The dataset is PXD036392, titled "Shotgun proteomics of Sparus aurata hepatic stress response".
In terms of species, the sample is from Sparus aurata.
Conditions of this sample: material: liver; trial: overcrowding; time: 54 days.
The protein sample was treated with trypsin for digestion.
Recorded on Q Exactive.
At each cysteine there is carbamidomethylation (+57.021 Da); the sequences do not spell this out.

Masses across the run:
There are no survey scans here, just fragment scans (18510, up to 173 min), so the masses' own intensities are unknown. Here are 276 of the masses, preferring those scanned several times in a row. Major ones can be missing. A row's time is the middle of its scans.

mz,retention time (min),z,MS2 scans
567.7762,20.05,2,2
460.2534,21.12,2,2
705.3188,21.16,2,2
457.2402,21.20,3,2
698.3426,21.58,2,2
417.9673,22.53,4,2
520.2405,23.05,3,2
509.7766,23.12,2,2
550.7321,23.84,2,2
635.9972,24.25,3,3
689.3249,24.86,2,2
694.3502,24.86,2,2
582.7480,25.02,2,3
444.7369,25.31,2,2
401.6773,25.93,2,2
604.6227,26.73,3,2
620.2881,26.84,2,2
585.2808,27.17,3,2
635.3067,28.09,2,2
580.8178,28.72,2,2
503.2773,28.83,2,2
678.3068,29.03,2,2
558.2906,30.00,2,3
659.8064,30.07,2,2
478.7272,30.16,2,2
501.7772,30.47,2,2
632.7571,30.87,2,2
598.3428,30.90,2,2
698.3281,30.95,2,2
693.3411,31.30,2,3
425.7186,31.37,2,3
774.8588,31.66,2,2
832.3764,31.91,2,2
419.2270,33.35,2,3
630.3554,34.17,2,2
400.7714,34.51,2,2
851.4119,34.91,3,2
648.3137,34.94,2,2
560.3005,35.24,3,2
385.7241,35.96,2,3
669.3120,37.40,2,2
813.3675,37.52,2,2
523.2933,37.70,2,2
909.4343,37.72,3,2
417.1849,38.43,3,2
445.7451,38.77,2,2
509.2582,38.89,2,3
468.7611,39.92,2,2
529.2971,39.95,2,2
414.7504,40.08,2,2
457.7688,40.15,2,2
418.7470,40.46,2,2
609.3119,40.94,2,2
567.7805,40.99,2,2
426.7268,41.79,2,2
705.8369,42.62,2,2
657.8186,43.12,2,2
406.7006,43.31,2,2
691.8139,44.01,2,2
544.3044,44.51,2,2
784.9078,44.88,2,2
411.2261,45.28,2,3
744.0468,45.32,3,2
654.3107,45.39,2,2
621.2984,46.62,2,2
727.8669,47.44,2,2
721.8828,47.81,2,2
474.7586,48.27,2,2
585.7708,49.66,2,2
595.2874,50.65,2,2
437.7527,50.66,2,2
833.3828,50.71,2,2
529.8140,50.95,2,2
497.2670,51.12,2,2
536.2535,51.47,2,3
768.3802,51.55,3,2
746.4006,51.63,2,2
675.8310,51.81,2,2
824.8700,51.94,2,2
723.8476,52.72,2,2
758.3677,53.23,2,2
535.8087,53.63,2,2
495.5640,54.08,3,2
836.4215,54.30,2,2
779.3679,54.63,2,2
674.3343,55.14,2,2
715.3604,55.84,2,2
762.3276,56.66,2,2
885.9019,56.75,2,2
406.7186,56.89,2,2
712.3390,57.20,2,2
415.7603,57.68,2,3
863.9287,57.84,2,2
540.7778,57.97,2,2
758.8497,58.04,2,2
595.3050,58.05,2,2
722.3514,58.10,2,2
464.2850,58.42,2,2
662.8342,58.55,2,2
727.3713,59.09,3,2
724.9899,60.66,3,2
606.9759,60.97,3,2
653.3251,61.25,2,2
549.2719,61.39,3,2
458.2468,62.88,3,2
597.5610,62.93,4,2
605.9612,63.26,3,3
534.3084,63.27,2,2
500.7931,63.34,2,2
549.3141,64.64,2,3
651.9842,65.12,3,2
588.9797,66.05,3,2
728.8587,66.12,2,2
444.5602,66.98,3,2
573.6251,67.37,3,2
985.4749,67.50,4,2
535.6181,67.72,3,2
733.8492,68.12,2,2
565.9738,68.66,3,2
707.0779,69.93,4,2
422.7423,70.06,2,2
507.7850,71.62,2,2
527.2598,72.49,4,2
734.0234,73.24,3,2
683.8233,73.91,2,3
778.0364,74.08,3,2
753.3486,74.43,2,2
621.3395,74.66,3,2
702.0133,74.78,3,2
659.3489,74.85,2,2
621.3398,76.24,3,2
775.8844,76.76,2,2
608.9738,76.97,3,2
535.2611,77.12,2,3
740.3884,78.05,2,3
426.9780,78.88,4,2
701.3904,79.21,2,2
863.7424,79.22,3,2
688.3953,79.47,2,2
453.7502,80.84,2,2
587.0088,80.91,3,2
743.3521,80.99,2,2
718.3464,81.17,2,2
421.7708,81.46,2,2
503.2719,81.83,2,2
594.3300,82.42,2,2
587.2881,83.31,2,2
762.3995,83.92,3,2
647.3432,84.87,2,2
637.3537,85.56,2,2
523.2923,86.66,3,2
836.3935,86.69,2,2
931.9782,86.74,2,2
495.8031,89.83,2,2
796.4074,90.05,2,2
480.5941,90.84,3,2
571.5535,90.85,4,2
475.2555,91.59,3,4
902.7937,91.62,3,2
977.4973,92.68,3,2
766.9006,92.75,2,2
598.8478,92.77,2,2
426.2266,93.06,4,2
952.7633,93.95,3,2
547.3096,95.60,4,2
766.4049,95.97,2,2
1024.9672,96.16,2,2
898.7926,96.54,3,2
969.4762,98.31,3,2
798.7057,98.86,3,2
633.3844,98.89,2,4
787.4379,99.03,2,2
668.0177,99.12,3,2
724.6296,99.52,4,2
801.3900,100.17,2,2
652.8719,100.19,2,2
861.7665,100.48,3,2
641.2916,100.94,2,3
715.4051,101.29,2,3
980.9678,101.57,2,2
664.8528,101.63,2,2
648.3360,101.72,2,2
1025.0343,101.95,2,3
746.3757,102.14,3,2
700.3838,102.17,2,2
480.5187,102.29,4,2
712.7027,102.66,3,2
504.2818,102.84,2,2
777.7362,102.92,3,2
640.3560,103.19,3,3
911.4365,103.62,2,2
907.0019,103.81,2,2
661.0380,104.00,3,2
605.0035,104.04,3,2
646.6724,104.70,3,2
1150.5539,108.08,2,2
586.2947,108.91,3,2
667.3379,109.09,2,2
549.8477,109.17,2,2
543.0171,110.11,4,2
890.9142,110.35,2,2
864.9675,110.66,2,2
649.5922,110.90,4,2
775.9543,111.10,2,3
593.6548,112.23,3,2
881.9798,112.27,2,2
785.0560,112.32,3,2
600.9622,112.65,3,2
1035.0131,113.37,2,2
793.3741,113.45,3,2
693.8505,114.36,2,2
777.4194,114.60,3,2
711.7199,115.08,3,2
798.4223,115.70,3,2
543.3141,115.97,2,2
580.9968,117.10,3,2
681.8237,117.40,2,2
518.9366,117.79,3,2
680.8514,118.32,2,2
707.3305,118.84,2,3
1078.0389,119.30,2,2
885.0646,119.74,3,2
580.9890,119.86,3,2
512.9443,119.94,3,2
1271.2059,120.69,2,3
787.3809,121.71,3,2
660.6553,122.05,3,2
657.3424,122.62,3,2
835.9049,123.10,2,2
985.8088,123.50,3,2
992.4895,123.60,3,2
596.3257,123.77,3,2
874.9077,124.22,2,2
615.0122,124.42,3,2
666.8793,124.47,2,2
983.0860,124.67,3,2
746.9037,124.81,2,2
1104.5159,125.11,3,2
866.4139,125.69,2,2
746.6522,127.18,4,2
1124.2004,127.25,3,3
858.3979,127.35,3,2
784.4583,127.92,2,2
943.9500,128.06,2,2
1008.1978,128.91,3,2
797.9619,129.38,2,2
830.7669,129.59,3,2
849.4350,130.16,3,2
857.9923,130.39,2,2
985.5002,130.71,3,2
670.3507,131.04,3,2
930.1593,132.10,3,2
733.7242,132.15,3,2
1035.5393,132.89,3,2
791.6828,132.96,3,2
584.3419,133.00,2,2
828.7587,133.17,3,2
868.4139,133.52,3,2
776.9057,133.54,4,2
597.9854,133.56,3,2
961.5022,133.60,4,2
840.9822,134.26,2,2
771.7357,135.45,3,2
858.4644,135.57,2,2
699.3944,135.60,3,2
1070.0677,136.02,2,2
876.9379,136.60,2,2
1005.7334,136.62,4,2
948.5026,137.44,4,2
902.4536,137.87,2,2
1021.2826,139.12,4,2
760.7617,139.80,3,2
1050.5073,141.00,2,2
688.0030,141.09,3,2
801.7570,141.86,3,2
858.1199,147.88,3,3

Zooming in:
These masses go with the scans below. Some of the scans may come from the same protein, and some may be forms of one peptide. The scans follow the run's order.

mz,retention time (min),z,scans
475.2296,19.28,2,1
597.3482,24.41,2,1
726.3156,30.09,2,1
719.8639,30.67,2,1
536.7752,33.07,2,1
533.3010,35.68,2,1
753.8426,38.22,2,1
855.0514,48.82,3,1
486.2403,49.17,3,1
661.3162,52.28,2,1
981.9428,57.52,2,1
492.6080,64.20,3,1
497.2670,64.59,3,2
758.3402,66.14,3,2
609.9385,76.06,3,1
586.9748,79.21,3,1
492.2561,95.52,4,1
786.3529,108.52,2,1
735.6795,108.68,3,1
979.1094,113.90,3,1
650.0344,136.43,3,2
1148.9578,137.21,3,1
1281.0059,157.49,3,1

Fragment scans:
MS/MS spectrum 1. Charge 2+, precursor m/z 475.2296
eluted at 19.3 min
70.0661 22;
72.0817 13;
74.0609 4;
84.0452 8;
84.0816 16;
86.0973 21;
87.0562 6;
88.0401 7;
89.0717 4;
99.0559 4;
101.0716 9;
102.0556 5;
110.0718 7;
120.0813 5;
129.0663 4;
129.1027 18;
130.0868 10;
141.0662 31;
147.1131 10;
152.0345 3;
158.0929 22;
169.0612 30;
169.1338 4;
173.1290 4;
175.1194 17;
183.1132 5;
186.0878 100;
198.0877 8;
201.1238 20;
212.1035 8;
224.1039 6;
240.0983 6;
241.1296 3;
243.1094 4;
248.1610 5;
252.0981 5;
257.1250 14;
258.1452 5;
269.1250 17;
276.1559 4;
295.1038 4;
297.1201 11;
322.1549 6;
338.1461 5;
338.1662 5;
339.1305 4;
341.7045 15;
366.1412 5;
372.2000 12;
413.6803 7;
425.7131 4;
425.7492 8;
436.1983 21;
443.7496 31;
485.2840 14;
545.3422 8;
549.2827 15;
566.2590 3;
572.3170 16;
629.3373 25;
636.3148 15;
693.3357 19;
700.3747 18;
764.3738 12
Call: ANAGSLNM[Oxidation]R
Match probability: 0.99
Protein: Glucose-6-phosphate isomerase (GPI, A0A671TGH4)
Fragment matches: 186.0878 (b2) | 169.0612 (b2-NH3) | 629.3373 (y6-CH4SO) | 158.0929 (a2) | 436.1983 (y3) | 86.0973 (L/I immonium) | 201.1238 (internal SL) | 693.3357 (y6) | 700.3747 (y7-CH4SO) | 175.1194 (y1) | 572.3170 (y5-CH4SO) | 549.2827 (y4) | 636.3148 (y5) | 257.1250 (b3) | 485.2840 (y4-CH4SO) | 764.3738 (y7) | 372.2000 (y3-CH4SO) | 297.1201 (b4-NH3) | 101.0716 (internal AG-CO) | 322.1549 (y2) | 240.0983 (b3-NH3) | 87.0562 (N immonium) | 258.1452 (internal GSL) | 183.1132 (internal SL-H2O) | 338.1662 (y6-H2O²⁺) | 173.1290 (internal SL-CO) | 243.1094 (internal NAG) | 129.0663 (internal AG)

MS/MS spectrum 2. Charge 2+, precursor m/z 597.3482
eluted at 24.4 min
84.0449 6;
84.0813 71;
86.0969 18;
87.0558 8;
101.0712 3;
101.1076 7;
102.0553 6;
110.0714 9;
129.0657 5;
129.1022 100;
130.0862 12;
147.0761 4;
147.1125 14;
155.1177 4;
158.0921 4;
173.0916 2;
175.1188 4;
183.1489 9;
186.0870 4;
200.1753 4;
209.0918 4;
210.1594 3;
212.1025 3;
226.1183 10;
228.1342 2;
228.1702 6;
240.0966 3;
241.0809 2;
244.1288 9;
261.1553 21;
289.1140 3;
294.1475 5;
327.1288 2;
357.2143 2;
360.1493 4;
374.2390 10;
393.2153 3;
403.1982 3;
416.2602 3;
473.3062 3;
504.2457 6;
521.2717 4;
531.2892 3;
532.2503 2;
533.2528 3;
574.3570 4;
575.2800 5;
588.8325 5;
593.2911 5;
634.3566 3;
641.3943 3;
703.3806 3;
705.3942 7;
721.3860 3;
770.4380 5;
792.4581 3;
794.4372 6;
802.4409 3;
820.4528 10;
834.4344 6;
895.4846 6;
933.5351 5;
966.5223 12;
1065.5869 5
Call: KVATGYTVINK
Match probability: 0.99
Protein: Homogentisate 1,2-dioxygenase (HGD, A0A671WMF0)
Fragment matches: 129.1022 (y1-H2O) | 84.0813 (K-NH3 immonium) | 261.1553 (y2) | 86.0969 (L/I immonium) | 147.1125 (y1) | 966.5223 (y9) | 130.0862 (y1-NH3) | 374.2390 (y3) | 820.4528 (b8) | 244.1288 (y2-NH3) | 87.0558 (N immonium) | 101.1076 (a1) | 895.4846 (y8) | 228.1702 (b2) | 794.4372 (y7) | 1065.5869 (y10) | 933.5351 (b9) | 588.8325 (prec-NH3²⁺) | 200.1753 (a2) | 574.3570 (y5) | 703.3806 (b7-H2O) | 792.4581 (a8) | 721.3860 (b7) | 210.1594 (b2-H2O) | 802.4409 (b8-H2O) | 473.3062 (y4) | 357.2143 (y3-NH3)
Likely co-fragmented peptide: SSNAEAIQVM[Oxidation]K, charge 2, m/z 597.29; its peaks: 289.1140 (b3) | 294.1475 (y2) | 360.1493 (b4) | 393.2153 (y3) | 521.2717 (y4) | 634.3566 (y5) | 705.3942 (y6) | 834.4344 (y7)

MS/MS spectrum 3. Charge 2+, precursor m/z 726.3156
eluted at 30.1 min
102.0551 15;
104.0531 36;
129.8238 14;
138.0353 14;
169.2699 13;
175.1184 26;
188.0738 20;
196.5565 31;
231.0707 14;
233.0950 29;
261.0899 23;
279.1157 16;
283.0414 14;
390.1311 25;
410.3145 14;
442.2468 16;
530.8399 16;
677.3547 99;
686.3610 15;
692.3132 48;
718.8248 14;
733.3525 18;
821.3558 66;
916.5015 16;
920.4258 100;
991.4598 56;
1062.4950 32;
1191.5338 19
Call: MEEAAVECSGNVR
Match probability: 0.99
Protein: Soluble scavenger receptor cysteine-rich domain-containing protein SSC5D (LOC115573554, A0A671VY82)
Fragment matches: 920.4258 (y8) | 821.3558 (y7) | 991.4598 (y9) | 692.3132 (y6) | 104.0531 (M immonium) | 1062.4950 (y10) | 233.0950 (a2) | 175.1184 (y1) | 390.1311 (b3) | 261.0899 (b2) | 1191.5338 (y11) | 102.0551 (E immonium)

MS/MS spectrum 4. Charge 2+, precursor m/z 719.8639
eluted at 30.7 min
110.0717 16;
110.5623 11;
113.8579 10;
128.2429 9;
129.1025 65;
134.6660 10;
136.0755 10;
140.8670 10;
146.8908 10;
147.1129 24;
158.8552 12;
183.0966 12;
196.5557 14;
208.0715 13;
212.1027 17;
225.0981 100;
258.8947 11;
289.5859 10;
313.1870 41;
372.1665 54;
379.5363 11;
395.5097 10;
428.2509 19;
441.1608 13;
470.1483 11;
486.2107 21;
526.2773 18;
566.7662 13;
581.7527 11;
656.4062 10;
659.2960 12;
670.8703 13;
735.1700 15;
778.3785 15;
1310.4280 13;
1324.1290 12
Call: SHFNPNWKPSKP
Match probability: 0.90
Protein: Homogentisate 1,2-dioxygenase (HGD, A0A671WMF0)
Fragment matches: 225.0981 (b2) | 372.1665 (b3) | 313.1870 (y3-H2O) | 486.2107 (b4) | 428.2509 (y4) | 526.2773 (internal PNWK) | 110.0717 (H immonium)

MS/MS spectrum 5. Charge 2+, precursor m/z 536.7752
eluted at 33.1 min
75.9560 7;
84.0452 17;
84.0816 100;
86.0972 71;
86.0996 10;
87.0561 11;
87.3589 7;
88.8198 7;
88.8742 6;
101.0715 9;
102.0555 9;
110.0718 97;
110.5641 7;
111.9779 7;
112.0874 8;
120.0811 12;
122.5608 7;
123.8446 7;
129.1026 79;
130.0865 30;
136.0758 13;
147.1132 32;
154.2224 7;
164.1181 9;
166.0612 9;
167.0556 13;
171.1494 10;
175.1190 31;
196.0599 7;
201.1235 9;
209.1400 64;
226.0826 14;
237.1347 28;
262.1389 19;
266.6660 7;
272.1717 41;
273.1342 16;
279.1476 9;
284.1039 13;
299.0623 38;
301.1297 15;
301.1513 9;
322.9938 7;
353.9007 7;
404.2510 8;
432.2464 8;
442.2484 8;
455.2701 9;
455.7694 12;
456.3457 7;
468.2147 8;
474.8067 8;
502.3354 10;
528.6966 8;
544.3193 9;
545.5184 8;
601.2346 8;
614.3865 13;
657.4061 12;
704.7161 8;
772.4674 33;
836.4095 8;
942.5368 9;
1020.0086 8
Call: HVQFEGLDK
Match probability: 0.95
Protein: Sulfite oxidase, mitochondrial (SUOX, A0A671Y9Y1)
Fragment matches: 84.0816 (K-NH3 immonium) | 110.0718 (H immonium) | 129.1026 (y1-H2O) | 86.0972 (L/I immonium) | 209.1400 (a2) | 147.1132 (y1) | 130.0865 (y1-NH3) | 237.1347 (b2) | 262.1389 (y2) | 84.0452 (E-H2O immonium) | 120.0811 (F immonium) | 102.0555 (E immonium) | 101.0715 (Q immonium) | 836.4095 (y7) | 432.2464 (y4)

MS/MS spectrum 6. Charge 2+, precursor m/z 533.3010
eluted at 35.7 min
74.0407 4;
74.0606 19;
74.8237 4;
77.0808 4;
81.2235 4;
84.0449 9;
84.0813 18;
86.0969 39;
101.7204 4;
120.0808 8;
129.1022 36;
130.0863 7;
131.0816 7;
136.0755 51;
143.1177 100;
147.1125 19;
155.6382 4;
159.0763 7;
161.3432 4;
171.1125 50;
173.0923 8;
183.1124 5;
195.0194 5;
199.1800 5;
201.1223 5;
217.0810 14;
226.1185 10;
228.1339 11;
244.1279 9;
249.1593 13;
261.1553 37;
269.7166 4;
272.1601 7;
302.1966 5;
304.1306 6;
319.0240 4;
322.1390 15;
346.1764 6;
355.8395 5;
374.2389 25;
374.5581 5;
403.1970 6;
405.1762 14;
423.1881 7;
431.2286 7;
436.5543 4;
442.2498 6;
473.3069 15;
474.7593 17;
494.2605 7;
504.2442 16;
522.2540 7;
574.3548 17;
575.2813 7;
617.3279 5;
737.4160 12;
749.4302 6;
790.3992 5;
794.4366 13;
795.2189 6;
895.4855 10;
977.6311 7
Against scan 2, the neutral mass is about 128.09 Da lighter. Shared peaks include scan 2's y1, y2, y3, y4, y5, y7 and y8.
Call: VATGYTVINK
Match probability: 0.99
Protein: Homogentisate 1,2-dioxygenase (HGD, A0A671WMF0)
Fragment matches: 143.1177 (a2) | 136.0755 (Y immonium) | 171.1125 (b2) | 86.0969 (L/I immonium) | 261.1553 (y2) | 129.1022 (y1-H2O) | 374.2389 (y3) | 147.1125 (y1) | 74.0606 (T immonium) | 84.0813 (K-NH3 immonium) | 574.3548 (y5) | 474.7593 (y9-H2O²⁺) | 322.1390 (internal TGY) | 473.3069 (y4) | 794.4366 (y7) | 737.4160 (y6) | 228.1339 (internal IN) | 895.4855 (y8) | 244.1279 (y2-NH3) | 173.0923 (internal AT) | 272.1601 (b3) | 131.0816 (internal TG-CO) | 575.2813 (b6-H2O) | 423.1881 (internal TGYT) | 159.0763 (internal TG) | 130.0863 (y1-NH3) | 304.1306 (internal TGY-H2O) | 183.1124 (internal TV-H2O) | 201.1223 (internal TV)

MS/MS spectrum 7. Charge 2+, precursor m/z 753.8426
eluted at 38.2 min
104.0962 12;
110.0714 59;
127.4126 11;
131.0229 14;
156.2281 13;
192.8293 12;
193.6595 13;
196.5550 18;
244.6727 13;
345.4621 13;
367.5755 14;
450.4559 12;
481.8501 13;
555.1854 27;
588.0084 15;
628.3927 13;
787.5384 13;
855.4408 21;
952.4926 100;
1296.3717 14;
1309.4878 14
Call: [Acetyl]-MDEHPGGGGVGAGAPR
Match probability: 0.60
Protein: Striatin-3 (STRN3, A0A671UCZ8), if the peptide is right
Fragment matches: 952.4926 (y12) | 110.0714 (H immonium) | 555.1854 (b4) | 855.4408 (y11)

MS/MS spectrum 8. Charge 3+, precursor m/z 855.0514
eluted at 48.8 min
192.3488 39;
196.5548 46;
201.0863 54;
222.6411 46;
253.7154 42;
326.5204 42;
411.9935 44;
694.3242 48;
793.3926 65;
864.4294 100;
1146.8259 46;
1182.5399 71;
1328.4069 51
Call: AEAEAEEPKEEEEEVAVTESTEK
Match probability: 0.60
Protein: Nucleolar protein 58 (NOP58, A0A671Z2C6), if the peptide is right
Fragment matches: 864.4294 (y8) | 793.3926 (y7) | 201.0863 (b2) | 694.3242 (y6)

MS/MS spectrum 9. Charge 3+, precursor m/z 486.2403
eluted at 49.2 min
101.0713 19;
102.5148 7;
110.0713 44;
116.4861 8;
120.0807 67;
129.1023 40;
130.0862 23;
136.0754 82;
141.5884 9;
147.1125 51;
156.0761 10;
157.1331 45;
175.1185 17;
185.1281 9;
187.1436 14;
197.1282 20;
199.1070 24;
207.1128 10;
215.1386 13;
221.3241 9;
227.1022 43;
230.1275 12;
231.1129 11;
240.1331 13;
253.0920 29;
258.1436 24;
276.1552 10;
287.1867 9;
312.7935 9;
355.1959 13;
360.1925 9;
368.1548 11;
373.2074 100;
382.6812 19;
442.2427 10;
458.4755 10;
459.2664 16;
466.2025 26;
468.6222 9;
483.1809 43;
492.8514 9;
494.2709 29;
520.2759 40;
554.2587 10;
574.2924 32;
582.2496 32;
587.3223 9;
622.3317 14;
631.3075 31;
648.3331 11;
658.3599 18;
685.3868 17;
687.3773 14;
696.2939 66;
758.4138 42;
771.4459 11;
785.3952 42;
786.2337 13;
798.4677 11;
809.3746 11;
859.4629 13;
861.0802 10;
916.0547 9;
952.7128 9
Call: TEHDVNIQFPEK
Match probability: 0.99
Protein: Vigilin (HDLBP, A0A671VJ82)
Fragment matches: 373.2074 (y3) | 120.0807 (F immonium) | 696.2939 (b6) | 147.1125 (y1) | 110.0713 (H immonium) | 483.1809 (b4) | 520.2759 (y4) | 129.1023 (y1-H2O) | 582.2496 (b5) | 631.3075 (y5-NH3) | 466.2025 (internal HDVN) | 258.1436 (y2-H2O) | 130.0862 (y1-NH3) | 101.0713 (Q immonium) | 355.1959 (y3-H2O) | 809.3746 (b7) | 368.1548 (b3) | 648.3331 (y5) | 276.1552 (y2) | 554.2587 (a5)

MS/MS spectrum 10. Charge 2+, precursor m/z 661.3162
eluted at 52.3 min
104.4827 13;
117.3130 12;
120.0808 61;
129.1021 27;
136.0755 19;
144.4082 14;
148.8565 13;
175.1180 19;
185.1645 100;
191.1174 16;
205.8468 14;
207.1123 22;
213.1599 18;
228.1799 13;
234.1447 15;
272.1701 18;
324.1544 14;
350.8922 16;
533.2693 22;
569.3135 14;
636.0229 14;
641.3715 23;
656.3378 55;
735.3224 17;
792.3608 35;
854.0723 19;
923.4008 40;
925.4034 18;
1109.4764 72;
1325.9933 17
Call: LVGEMMQETGAR
Match probability: 0.90
Protein: Vigilin (HDLBP, A0A671VJ82)
Fragment matches: 185.1645 (a2) | 1109.4764 (y10) | 923.4008 (y8) | 792.3608 (y7) | 533.2693 (y5) | 175.1180 (y1) | 213.1599 (b2)

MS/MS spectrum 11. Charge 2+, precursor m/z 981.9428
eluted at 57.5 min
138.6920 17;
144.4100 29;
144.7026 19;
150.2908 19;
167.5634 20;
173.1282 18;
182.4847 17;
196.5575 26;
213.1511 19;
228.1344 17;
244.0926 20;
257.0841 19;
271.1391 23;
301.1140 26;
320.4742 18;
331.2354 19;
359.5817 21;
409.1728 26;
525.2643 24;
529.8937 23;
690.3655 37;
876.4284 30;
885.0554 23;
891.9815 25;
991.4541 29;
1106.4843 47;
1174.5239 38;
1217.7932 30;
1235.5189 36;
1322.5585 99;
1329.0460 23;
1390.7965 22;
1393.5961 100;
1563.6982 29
Call: VGNEGLASEDDADTEEALK
Match probability: 0.99
Protein: Striatin-3 (STRN3, A0A671UCZ8)
Fragment matches: 1393.5961 (y13) | 1322.5585 (y12) | 1106.4843 (y10) | 690.3655 (y6) | 1235.5189 (y11) | 876.4284 (y8) | 991.4541 (y9) | 1563.6982 (y15) | 301.1140 (internal GNE) | 271.1391 (b3) | 244.0926 (internal NE) | 331.2354 (y3)

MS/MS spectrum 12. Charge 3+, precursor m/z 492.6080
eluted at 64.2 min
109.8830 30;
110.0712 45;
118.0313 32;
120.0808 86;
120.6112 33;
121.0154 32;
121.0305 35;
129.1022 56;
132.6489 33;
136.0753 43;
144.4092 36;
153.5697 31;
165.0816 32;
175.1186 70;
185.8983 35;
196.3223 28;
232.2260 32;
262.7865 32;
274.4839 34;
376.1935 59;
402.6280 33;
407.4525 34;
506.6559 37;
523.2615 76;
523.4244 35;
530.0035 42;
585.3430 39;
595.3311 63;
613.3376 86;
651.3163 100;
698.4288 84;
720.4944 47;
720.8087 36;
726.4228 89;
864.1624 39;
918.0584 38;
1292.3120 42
Call: RGLGAGTLVQFSNR
Match probability: 0.90
Protein: Soluble scavenger receptor cysteine-rich domain-containing protein SSC5D (LOC115573554, A0A671VY82)
Fragment matches: 651.3163 (y5) | 726.4228 (b8) | 120.0808 (F immonium) | 613.3376 (b7) | 698.4288 (a8) | 523.2615 (y4) | 175.1186 (y1) | 595.3311 (b7-H2O) | 376.1935 (y3) | 585.3430 (a7)

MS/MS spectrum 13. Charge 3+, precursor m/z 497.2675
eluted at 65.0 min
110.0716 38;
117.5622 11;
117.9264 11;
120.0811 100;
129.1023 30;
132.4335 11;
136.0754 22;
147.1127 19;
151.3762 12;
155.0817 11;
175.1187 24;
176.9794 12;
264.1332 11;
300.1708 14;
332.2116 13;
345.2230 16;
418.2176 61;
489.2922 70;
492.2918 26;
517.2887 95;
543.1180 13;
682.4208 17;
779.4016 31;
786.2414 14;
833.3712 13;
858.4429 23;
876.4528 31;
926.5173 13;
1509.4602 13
Call: RFNVPPSAEFVAR
Match probability: 0.99
Protein: Agmatinase (putative) (AGMAT, A0A671TGI2)
Fragment matches: 120.0811 (F immonium) | 517.2887 (b4) | 489.2922 (a4) | 418.2176 (b3) | 876.4528 (y8) | 779.4016 (y7) | 492.2918 (y4) | 175.1187 (y1) | 858.4429 (y8-H2O) | 345.2230 (y3)

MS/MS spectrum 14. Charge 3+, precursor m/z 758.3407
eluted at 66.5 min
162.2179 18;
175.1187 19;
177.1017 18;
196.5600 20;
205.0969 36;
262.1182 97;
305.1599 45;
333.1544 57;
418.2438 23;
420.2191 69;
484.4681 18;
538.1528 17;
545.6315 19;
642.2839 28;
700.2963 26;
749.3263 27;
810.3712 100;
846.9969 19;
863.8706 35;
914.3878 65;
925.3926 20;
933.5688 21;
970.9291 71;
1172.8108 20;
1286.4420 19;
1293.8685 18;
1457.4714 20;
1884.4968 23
Call: FGGAITNDVDDRSN[Deamidated]GAFDGSTR
Match probability: 0.98
Protein: Soluble scavenger receptor cysteine-rich domain-containing protein SSC5D (LOC115573554, A0A671VY82)
Fragment matches: 810.3712 (y8) | 262.1182 (b3) | 970.9291 (y18²⁺) | 420.2191 (y4) | 914.3878 (y17²⁺) | 333.1544 (b4) | 305.1599 (a4) | 205.0969 (b2) | 863.8706 (y16²⁺) | 642.2839 (y12²⁺) | 749.3263 (y14²⁺) | 925.3926 (y9) | 175.1187 (y1) | 177.1017 (a2)

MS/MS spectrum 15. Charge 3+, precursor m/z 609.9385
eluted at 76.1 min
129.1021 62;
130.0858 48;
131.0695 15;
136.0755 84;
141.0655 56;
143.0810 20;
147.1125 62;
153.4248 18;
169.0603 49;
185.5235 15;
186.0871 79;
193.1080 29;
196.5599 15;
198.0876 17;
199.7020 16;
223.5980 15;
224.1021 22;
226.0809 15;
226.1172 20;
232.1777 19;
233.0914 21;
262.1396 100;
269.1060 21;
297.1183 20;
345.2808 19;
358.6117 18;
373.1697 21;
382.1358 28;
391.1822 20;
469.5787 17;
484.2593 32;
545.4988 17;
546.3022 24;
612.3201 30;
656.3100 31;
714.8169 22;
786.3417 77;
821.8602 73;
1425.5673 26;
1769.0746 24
Call: ANAGSLNMRDMFEEDK
Match probability: 0.90
Protein: Glucose-6-phosphate isomerase (GPI, A0A671TGH4)
Fragment matches: 262.1396 (y2) | 186.0871 (b2) | 786.3417 (y13²⁺) | 821.8602 (y14²⁺) | 147.1125 (y1) | 129.1021 (y1-H2O) | 169.0603 (b2-NH3) | 130.0858 (y1-NH3) | 373.1697 (y3-H2O) | 297.1183 (b4-NH3) | 391.1822 (y3)

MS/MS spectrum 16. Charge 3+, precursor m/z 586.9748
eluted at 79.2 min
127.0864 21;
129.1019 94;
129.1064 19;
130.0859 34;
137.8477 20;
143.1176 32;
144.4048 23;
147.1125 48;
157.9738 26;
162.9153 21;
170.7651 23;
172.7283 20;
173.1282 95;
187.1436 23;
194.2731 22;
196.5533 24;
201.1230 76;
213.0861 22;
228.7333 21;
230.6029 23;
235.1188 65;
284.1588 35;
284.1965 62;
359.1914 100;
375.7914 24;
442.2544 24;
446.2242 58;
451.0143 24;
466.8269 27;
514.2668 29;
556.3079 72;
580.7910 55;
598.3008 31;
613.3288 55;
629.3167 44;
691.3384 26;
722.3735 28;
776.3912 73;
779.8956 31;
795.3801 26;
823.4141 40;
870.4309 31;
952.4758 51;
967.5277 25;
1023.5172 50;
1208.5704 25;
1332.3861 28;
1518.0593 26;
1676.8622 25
Call: ISLTSPHAMVIYSPDK
Match probability: 0.99
Protein: Soluble scavenger receptor cysteine-rich domain-containing protein SSC5D (LOC115573554, A0A671VY82)
Fragment matches: 359.1914 (y3) | 173.1282 (a2) | 129.1019 (y1-H2O) | 201.1230 (b2) | 446.2242 (y4) | 580.7910 (y10²⁺) | 952.4758 (y8) | 1023.5172 (y9) | 147.1125 (y1) | 629.3167 (y11²⁺) | 823.4141 (y15²⁺) | 130.0859 (y1-NH3) | 779.8956 (y14²⁺) | 722.3735 (y6)

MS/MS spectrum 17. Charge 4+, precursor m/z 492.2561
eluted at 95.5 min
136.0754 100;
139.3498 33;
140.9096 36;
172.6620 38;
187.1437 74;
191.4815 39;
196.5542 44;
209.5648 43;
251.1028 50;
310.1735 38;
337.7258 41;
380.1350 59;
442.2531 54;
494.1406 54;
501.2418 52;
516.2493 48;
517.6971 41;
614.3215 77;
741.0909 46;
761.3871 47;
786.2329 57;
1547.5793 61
Call: TLTRQDLVDYINSHYK
Match probability: 0.60
Protein: Mitochondrial-processing peptidase subunit beta (UQCRC1, A0A671VLZ9), if the peptide is right
Fragment matches: 136.0754 (Y immonium) | 187.1437 (a2) | 501.2418 (internal TRQD) | 516.2493 (y4-H2O) | 761.3871 (y6) | 310.1735 (y2)

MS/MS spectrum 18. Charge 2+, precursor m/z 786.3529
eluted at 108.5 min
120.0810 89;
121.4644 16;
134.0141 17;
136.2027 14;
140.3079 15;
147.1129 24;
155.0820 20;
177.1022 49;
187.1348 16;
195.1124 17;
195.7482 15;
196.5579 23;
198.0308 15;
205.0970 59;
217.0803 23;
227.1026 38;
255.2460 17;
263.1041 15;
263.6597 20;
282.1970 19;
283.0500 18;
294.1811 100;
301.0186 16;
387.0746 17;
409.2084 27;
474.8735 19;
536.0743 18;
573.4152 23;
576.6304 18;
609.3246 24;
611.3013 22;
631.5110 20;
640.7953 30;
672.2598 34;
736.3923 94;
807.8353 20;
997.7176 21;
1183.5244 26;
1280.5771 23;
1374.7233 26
Call: GFSPGTDWDTVDFK
Match probability: 0.99
Protein: Sulfite oxidase, mitochondrial (SUOX, A0A671Y9Y1)
Fragment matches: 294.1811 (y2) | 120.0810 (F immonium) | 205.0970 (b2) | 177.1022 (a2) | 672.2598 (internal PGTDWD) | 640.7953 (y11²⁺) | 409.2084 (y3) | 1183.5244 (y10) | 147.1129 (y1) | 609.3246 (y5) | 217.0803 (internal TD) | 1280.5771 (y11) | 155.0820 (internal PG) | 263.1041 (internal DF)

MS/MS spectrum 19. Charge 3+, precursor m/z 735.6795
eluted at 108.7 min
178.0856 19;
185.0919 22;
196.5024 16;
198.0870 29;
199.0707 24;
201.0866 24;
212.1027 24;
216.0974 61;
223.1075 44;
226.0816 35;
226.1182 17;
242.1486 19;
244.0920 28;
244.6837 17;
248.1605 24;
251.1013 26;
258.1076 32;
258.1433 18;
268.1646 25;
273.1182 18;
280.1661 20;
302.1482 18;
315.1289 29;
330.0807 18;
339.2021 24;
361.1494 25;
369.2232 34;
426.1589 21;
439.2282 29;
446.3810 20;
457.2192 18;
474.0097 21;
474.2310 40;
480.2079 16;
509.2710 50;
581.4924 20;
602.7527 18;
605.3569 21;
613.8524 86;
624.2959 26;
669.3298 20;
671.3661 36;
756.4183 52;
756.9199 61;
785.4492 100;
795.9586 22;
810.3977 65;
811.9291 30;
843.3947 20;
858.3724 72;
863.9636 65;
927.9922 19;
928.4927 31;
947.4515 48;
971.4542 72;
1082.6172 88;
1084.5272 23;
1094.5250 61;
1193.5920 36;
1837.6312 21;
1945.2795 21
Call: YSQNEAATFVFHSVDFSQK
Match probability: 0.90
Protein: Soluble scavenger receptor cysteine-rich domain-containing protein SSC5D (LOC115573554, A0A671VY82)
Fragment matches: 810.3977 (y7) | 1094.5250 (y9) | 509.2710 (y4) | 947.4515 (y8) | 223.1075 (a2) | 474.2310 (y8²⁺) | 1193.5920 (y10) | 315.1289 (internal NEA) | 624.2959 (y5) | 251.1013 (b2) | 361.1494 (b3-H2O) | 258.1433 (y2-NH3)
Likely co-fragmented peptide: FAHTNSEALLQSQGIDGEGVVLFRPPR, charge 4, m/z 735.38; its peaks: 369.2232 (y3) | 457.2192 (b4) | 858.3724 (b8) | 971.4542 (b9)

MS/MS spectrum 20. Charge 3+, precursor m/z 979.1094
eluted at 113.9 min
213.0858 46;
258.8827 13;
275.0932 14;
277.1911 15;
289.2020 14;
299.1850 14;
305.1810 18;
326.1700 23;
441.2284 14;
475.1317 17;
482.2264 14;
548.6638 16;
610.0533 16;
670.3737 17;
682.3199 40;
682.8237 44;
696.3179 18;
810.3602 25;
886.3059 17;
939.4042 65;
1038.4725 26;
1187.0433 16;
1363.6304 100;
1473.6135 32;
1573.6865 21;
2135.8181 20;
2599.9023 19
Call: AVKEEIAEEEDDDVPDLVENFDEASK
Match probability: 0.90
Protein: a variant or close relative of Transcription factor BTF3 (btf3l4, A0A671V1W6)
Fragment matches: 1363.6304 (y12) | 939.4042 (y8) | 213.0858 (internal PD) | 682.8237 (y12²⁺ iso1) | 682.3199 (y12²⁺) | 1473.6135 (b13) | 1038.4725 (y9) | 810.3602 (y7) | 326.1700 (internal PDL) | 696.3179 (y6) | 305.1810 (y3) | 670.3737 (b6) | 475.1317 (internal EDDD)

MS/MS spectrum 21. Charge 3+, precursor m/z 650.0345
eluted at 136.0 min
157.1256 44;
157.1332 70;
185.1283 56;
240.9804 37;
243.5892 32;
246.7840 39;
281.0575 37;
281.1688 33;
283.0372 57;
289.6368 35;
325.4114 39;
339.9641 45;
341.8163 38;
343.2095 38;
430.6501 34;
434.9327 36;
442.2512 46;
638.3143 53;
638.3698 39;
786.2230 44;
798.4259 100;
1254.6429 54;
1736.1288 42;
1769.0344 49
Call: ALVPVTIEVEVPFELHR
Match probability: 0.60
Protein: Vigilin (HDLBP, A0A671VJ82), if the peptide is right
Fragment matches: 798.4259 (y6) | 157.1332 (a2) | 185.1283 (b2) | 1254.6429 (y10)

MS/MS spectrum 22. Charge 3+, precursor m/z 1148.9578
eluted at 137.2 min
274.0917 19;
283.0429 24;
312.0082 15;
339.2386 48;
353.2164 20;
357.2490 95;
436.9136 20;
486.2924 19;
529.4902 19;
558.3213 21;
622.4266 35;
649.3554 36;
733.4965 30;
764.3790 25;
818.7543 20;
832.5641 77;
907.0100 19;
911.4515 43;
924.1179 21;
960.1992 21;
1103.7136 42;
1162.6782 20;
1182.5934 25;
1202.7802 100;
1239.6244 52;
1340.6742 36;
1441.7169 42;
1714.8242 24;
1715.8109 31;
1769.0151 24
Call: VVTAPLKPLIAVPTTAGTGSETTGSAIFDYEPLK
Match probability: 0.90
Protein: Hydroxyacid-oxoacid transhydrogenase, mitochondrial (ADHFE1, A0A671TVC4)
Fragment matches: 1202.7802 (b12) | 357.2490 (y3) | 1239.6244 (y11) | 339.2386 (y3-H2O) | 911.4515 (y7) | 1103.7136 (b11) | 1441.7169 (y13) | 649.3554 (y5) | 1340.6742 (y12) | 1182.5934 (y10) | 764.3790 (y6) | 1714.8242 (y16) | 353.2164 (b4-H2O) | 486.2924 (y4)

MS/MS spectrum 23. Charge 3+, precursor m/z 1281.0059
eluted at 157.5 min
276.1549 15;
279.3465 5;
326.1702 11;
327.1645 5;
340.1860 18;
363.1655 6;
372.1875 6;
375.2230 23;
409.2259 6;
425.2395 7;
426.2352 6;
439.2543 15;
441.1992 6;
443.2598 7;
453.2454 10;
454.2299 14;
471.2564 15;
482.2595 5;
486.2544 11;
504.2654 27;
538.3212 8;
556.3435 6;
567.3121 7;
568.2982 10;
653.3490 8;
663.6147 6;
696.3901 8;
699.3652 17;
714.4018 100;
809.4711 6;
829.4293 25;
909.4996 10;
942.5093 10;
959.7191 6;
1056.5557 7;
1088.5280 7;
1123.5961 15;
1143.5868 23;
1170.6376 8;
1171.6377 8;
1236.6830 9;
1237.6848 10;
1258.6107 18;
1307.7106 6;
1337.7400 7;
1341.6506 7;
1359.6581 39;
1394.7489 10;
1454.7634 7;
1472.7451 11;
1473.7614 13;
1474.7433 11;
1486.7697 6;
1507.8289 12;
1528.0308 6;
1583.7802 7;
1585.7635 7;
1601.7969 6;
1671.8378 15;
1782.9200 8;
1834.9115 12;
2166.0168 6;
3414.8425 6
Call: SLGNVIDPLDVITGISLEGLYAQLTDSNLDPIEVEK
Match probability: 0.99
Protein: Valine--tRNA ligase (VARS1, A0A671YKS2)
Fragment matches: 714.4018 (y6) | 1359.6581 (y12) | 504.2654 (y4) | 829.4293 (y7) | 375.2230 (y3) | 1143.5868 (y10) | 340.1860 (internal PIE) | 1258.6107 (y11) | 699.3652 (b7) | 276.1549 (y2) | 1671.8378 (y15) | 439.2543 (internal IDPL) | 471.2564 (b5) | 1123.5961 (b11) | 454.2299 (b5-NH3) | 1834.9115 (y16) | 1507.8289 (b15) | 1472.7451 (y13) | 486.2544 (y4-H2O) | 326.1702 (internal IDP) | 1394.7489 (b14) | 942.5093 (y8) | 453.2454 (b5-H2O) | 909.4996 (b9) | 568.2982 (internal PIEVE) | 1237.6848 (b12 iso1) | 1236.6830 (b12) | 696.3901 (y6-H2O) | 538.3212 (internal PLDVI) | 1583.7802 (y14-NH3) | 567.3121 (b6-NH3) | 425.2395 (internal VIDP) | 443.2598 (a5) | 1341.6506 (y12-H2O) | 1056.5557 (y9) | 1337.7400 (b13) | 363.1655 (internal YAQ) | 372.1875 (b4) | 441.1992 (internal DPLD)

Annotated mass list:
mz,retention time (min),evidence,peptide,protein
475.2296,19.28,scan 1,ANAGSLNM[Oxidation]R,GPI
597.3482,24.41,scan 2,KVATGYTVINK,HGD
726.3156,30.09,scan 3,MEEAAVECSGNVR,Soluble scavenger receptor cysteine-rich domain-containing protein SSC5D (A0A671VY82)
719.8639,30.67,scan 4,SHFNPNWKPSKP,HGD
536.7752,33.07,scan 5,HVQFEGLDK,SUOX
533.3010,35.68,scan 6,VATGYTVINK,HGD
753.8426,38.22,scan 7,[Acetyl]-MDEHPGGGGVGAGAPR (uncertain),"STRN3, if the peptide is right"
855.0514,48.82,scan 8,AEAEAEEPKEEEEEVAVTESTEK (uncertain),"NOP58, if the peptide is right"
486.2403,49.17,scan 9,TEHDVNIQFPEK,HDLBP
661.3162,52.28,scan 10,LVGEMMQETGAR,HDLBP
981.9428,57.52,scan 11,VGNEGLASEDDADTEEALK,STRN3
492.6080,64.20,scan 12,RGLGAGTLVQFSNR,Soluble scavenger receptor cysteine-rich domain-containing protein SSC5D (A0A671VY82)
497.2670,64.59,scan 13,RFNVPPSAEFVAR,AGMAT
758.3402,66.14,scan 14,FGGAITNDVDDRSN[Deamidated]GAFDGSTR,Soluble scavenger receptor cysteine-rich domain-containing protein SSC5D (A0A671VY82)
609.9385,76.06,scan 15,ANAGSLNMRDMFEEDK,GPI
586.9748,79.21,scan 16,ISLTSPHAMVIYSPDK,Soluble scavenger receptor cysteine-rich domain-containing protein SSC5D (A0A671VY82)
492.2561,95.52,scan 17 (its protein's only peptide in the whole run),TLTRQDLVDYINSHYK (uncertain),"UQCRC1, if the peptide is right (rests on one peptide)"
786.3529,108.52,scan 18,GFSPGTDWDTVDFK,SUOX
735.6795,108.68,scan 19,YSQNEAATFVFHSVDFSQK,Soluble scavenger receptor cysteine-rich domain-containing protein SSC5D (A0A671VY82)
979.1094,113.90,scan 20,AVKEEIAEEEDDDVPDLVENFDEASK,a variant or close relative of btf3l4
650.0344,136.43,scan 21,ALVPVTIEVEVPFELHR (uncertain),"HDLBP, if the peptide is right"
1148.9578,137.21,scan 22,VVTAPLKPLIAVPTTAGTGSETTGSAIFDYEPLK,ADHFE1
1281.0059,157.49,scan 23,SLGNVIDPLDVITGISLEGLYAQLTDSNLDPIEVEK,VARS1

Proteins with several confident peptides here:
- Scans 1 and 15: 2 peptides of Glucose-6-phosphate isomerase (GPI, A0A671TGH4). These scans cover residues 18-33 of its 557 residues.
- Scans 2, 4 and 6: 3 peptides of Homogentisate 1,2-dioxygenase (HGD, A0A671WMF0). These scans cover residues 248-258 and 442-453 of its 453 residues.
- Scans 3, 12, 14, 16 and 19: 5 peptides of Soluble scavenger receptor cysteine-rich domain-containing protein SSC5D (LOC115573554, A0A671VY82). These scans cover residues 627-639, 997-1015, 1052-1067 and 1188-1223 of its 1270 residues.
- Scans 5 and 18: 2 peptides of Sulfite oxidase, mitochondrial (SUOX, A0A671Y9Y1). These scans cover residues 328-336 and 415-428 of its 573 residues.
- Scans 9 and 10: 2 peptides of Vigilin (HDLBP, A0A671VJ82). These scans cover residues 248-259 and 1083-1094 of its 1274 residues. Scan 21 may belong here too.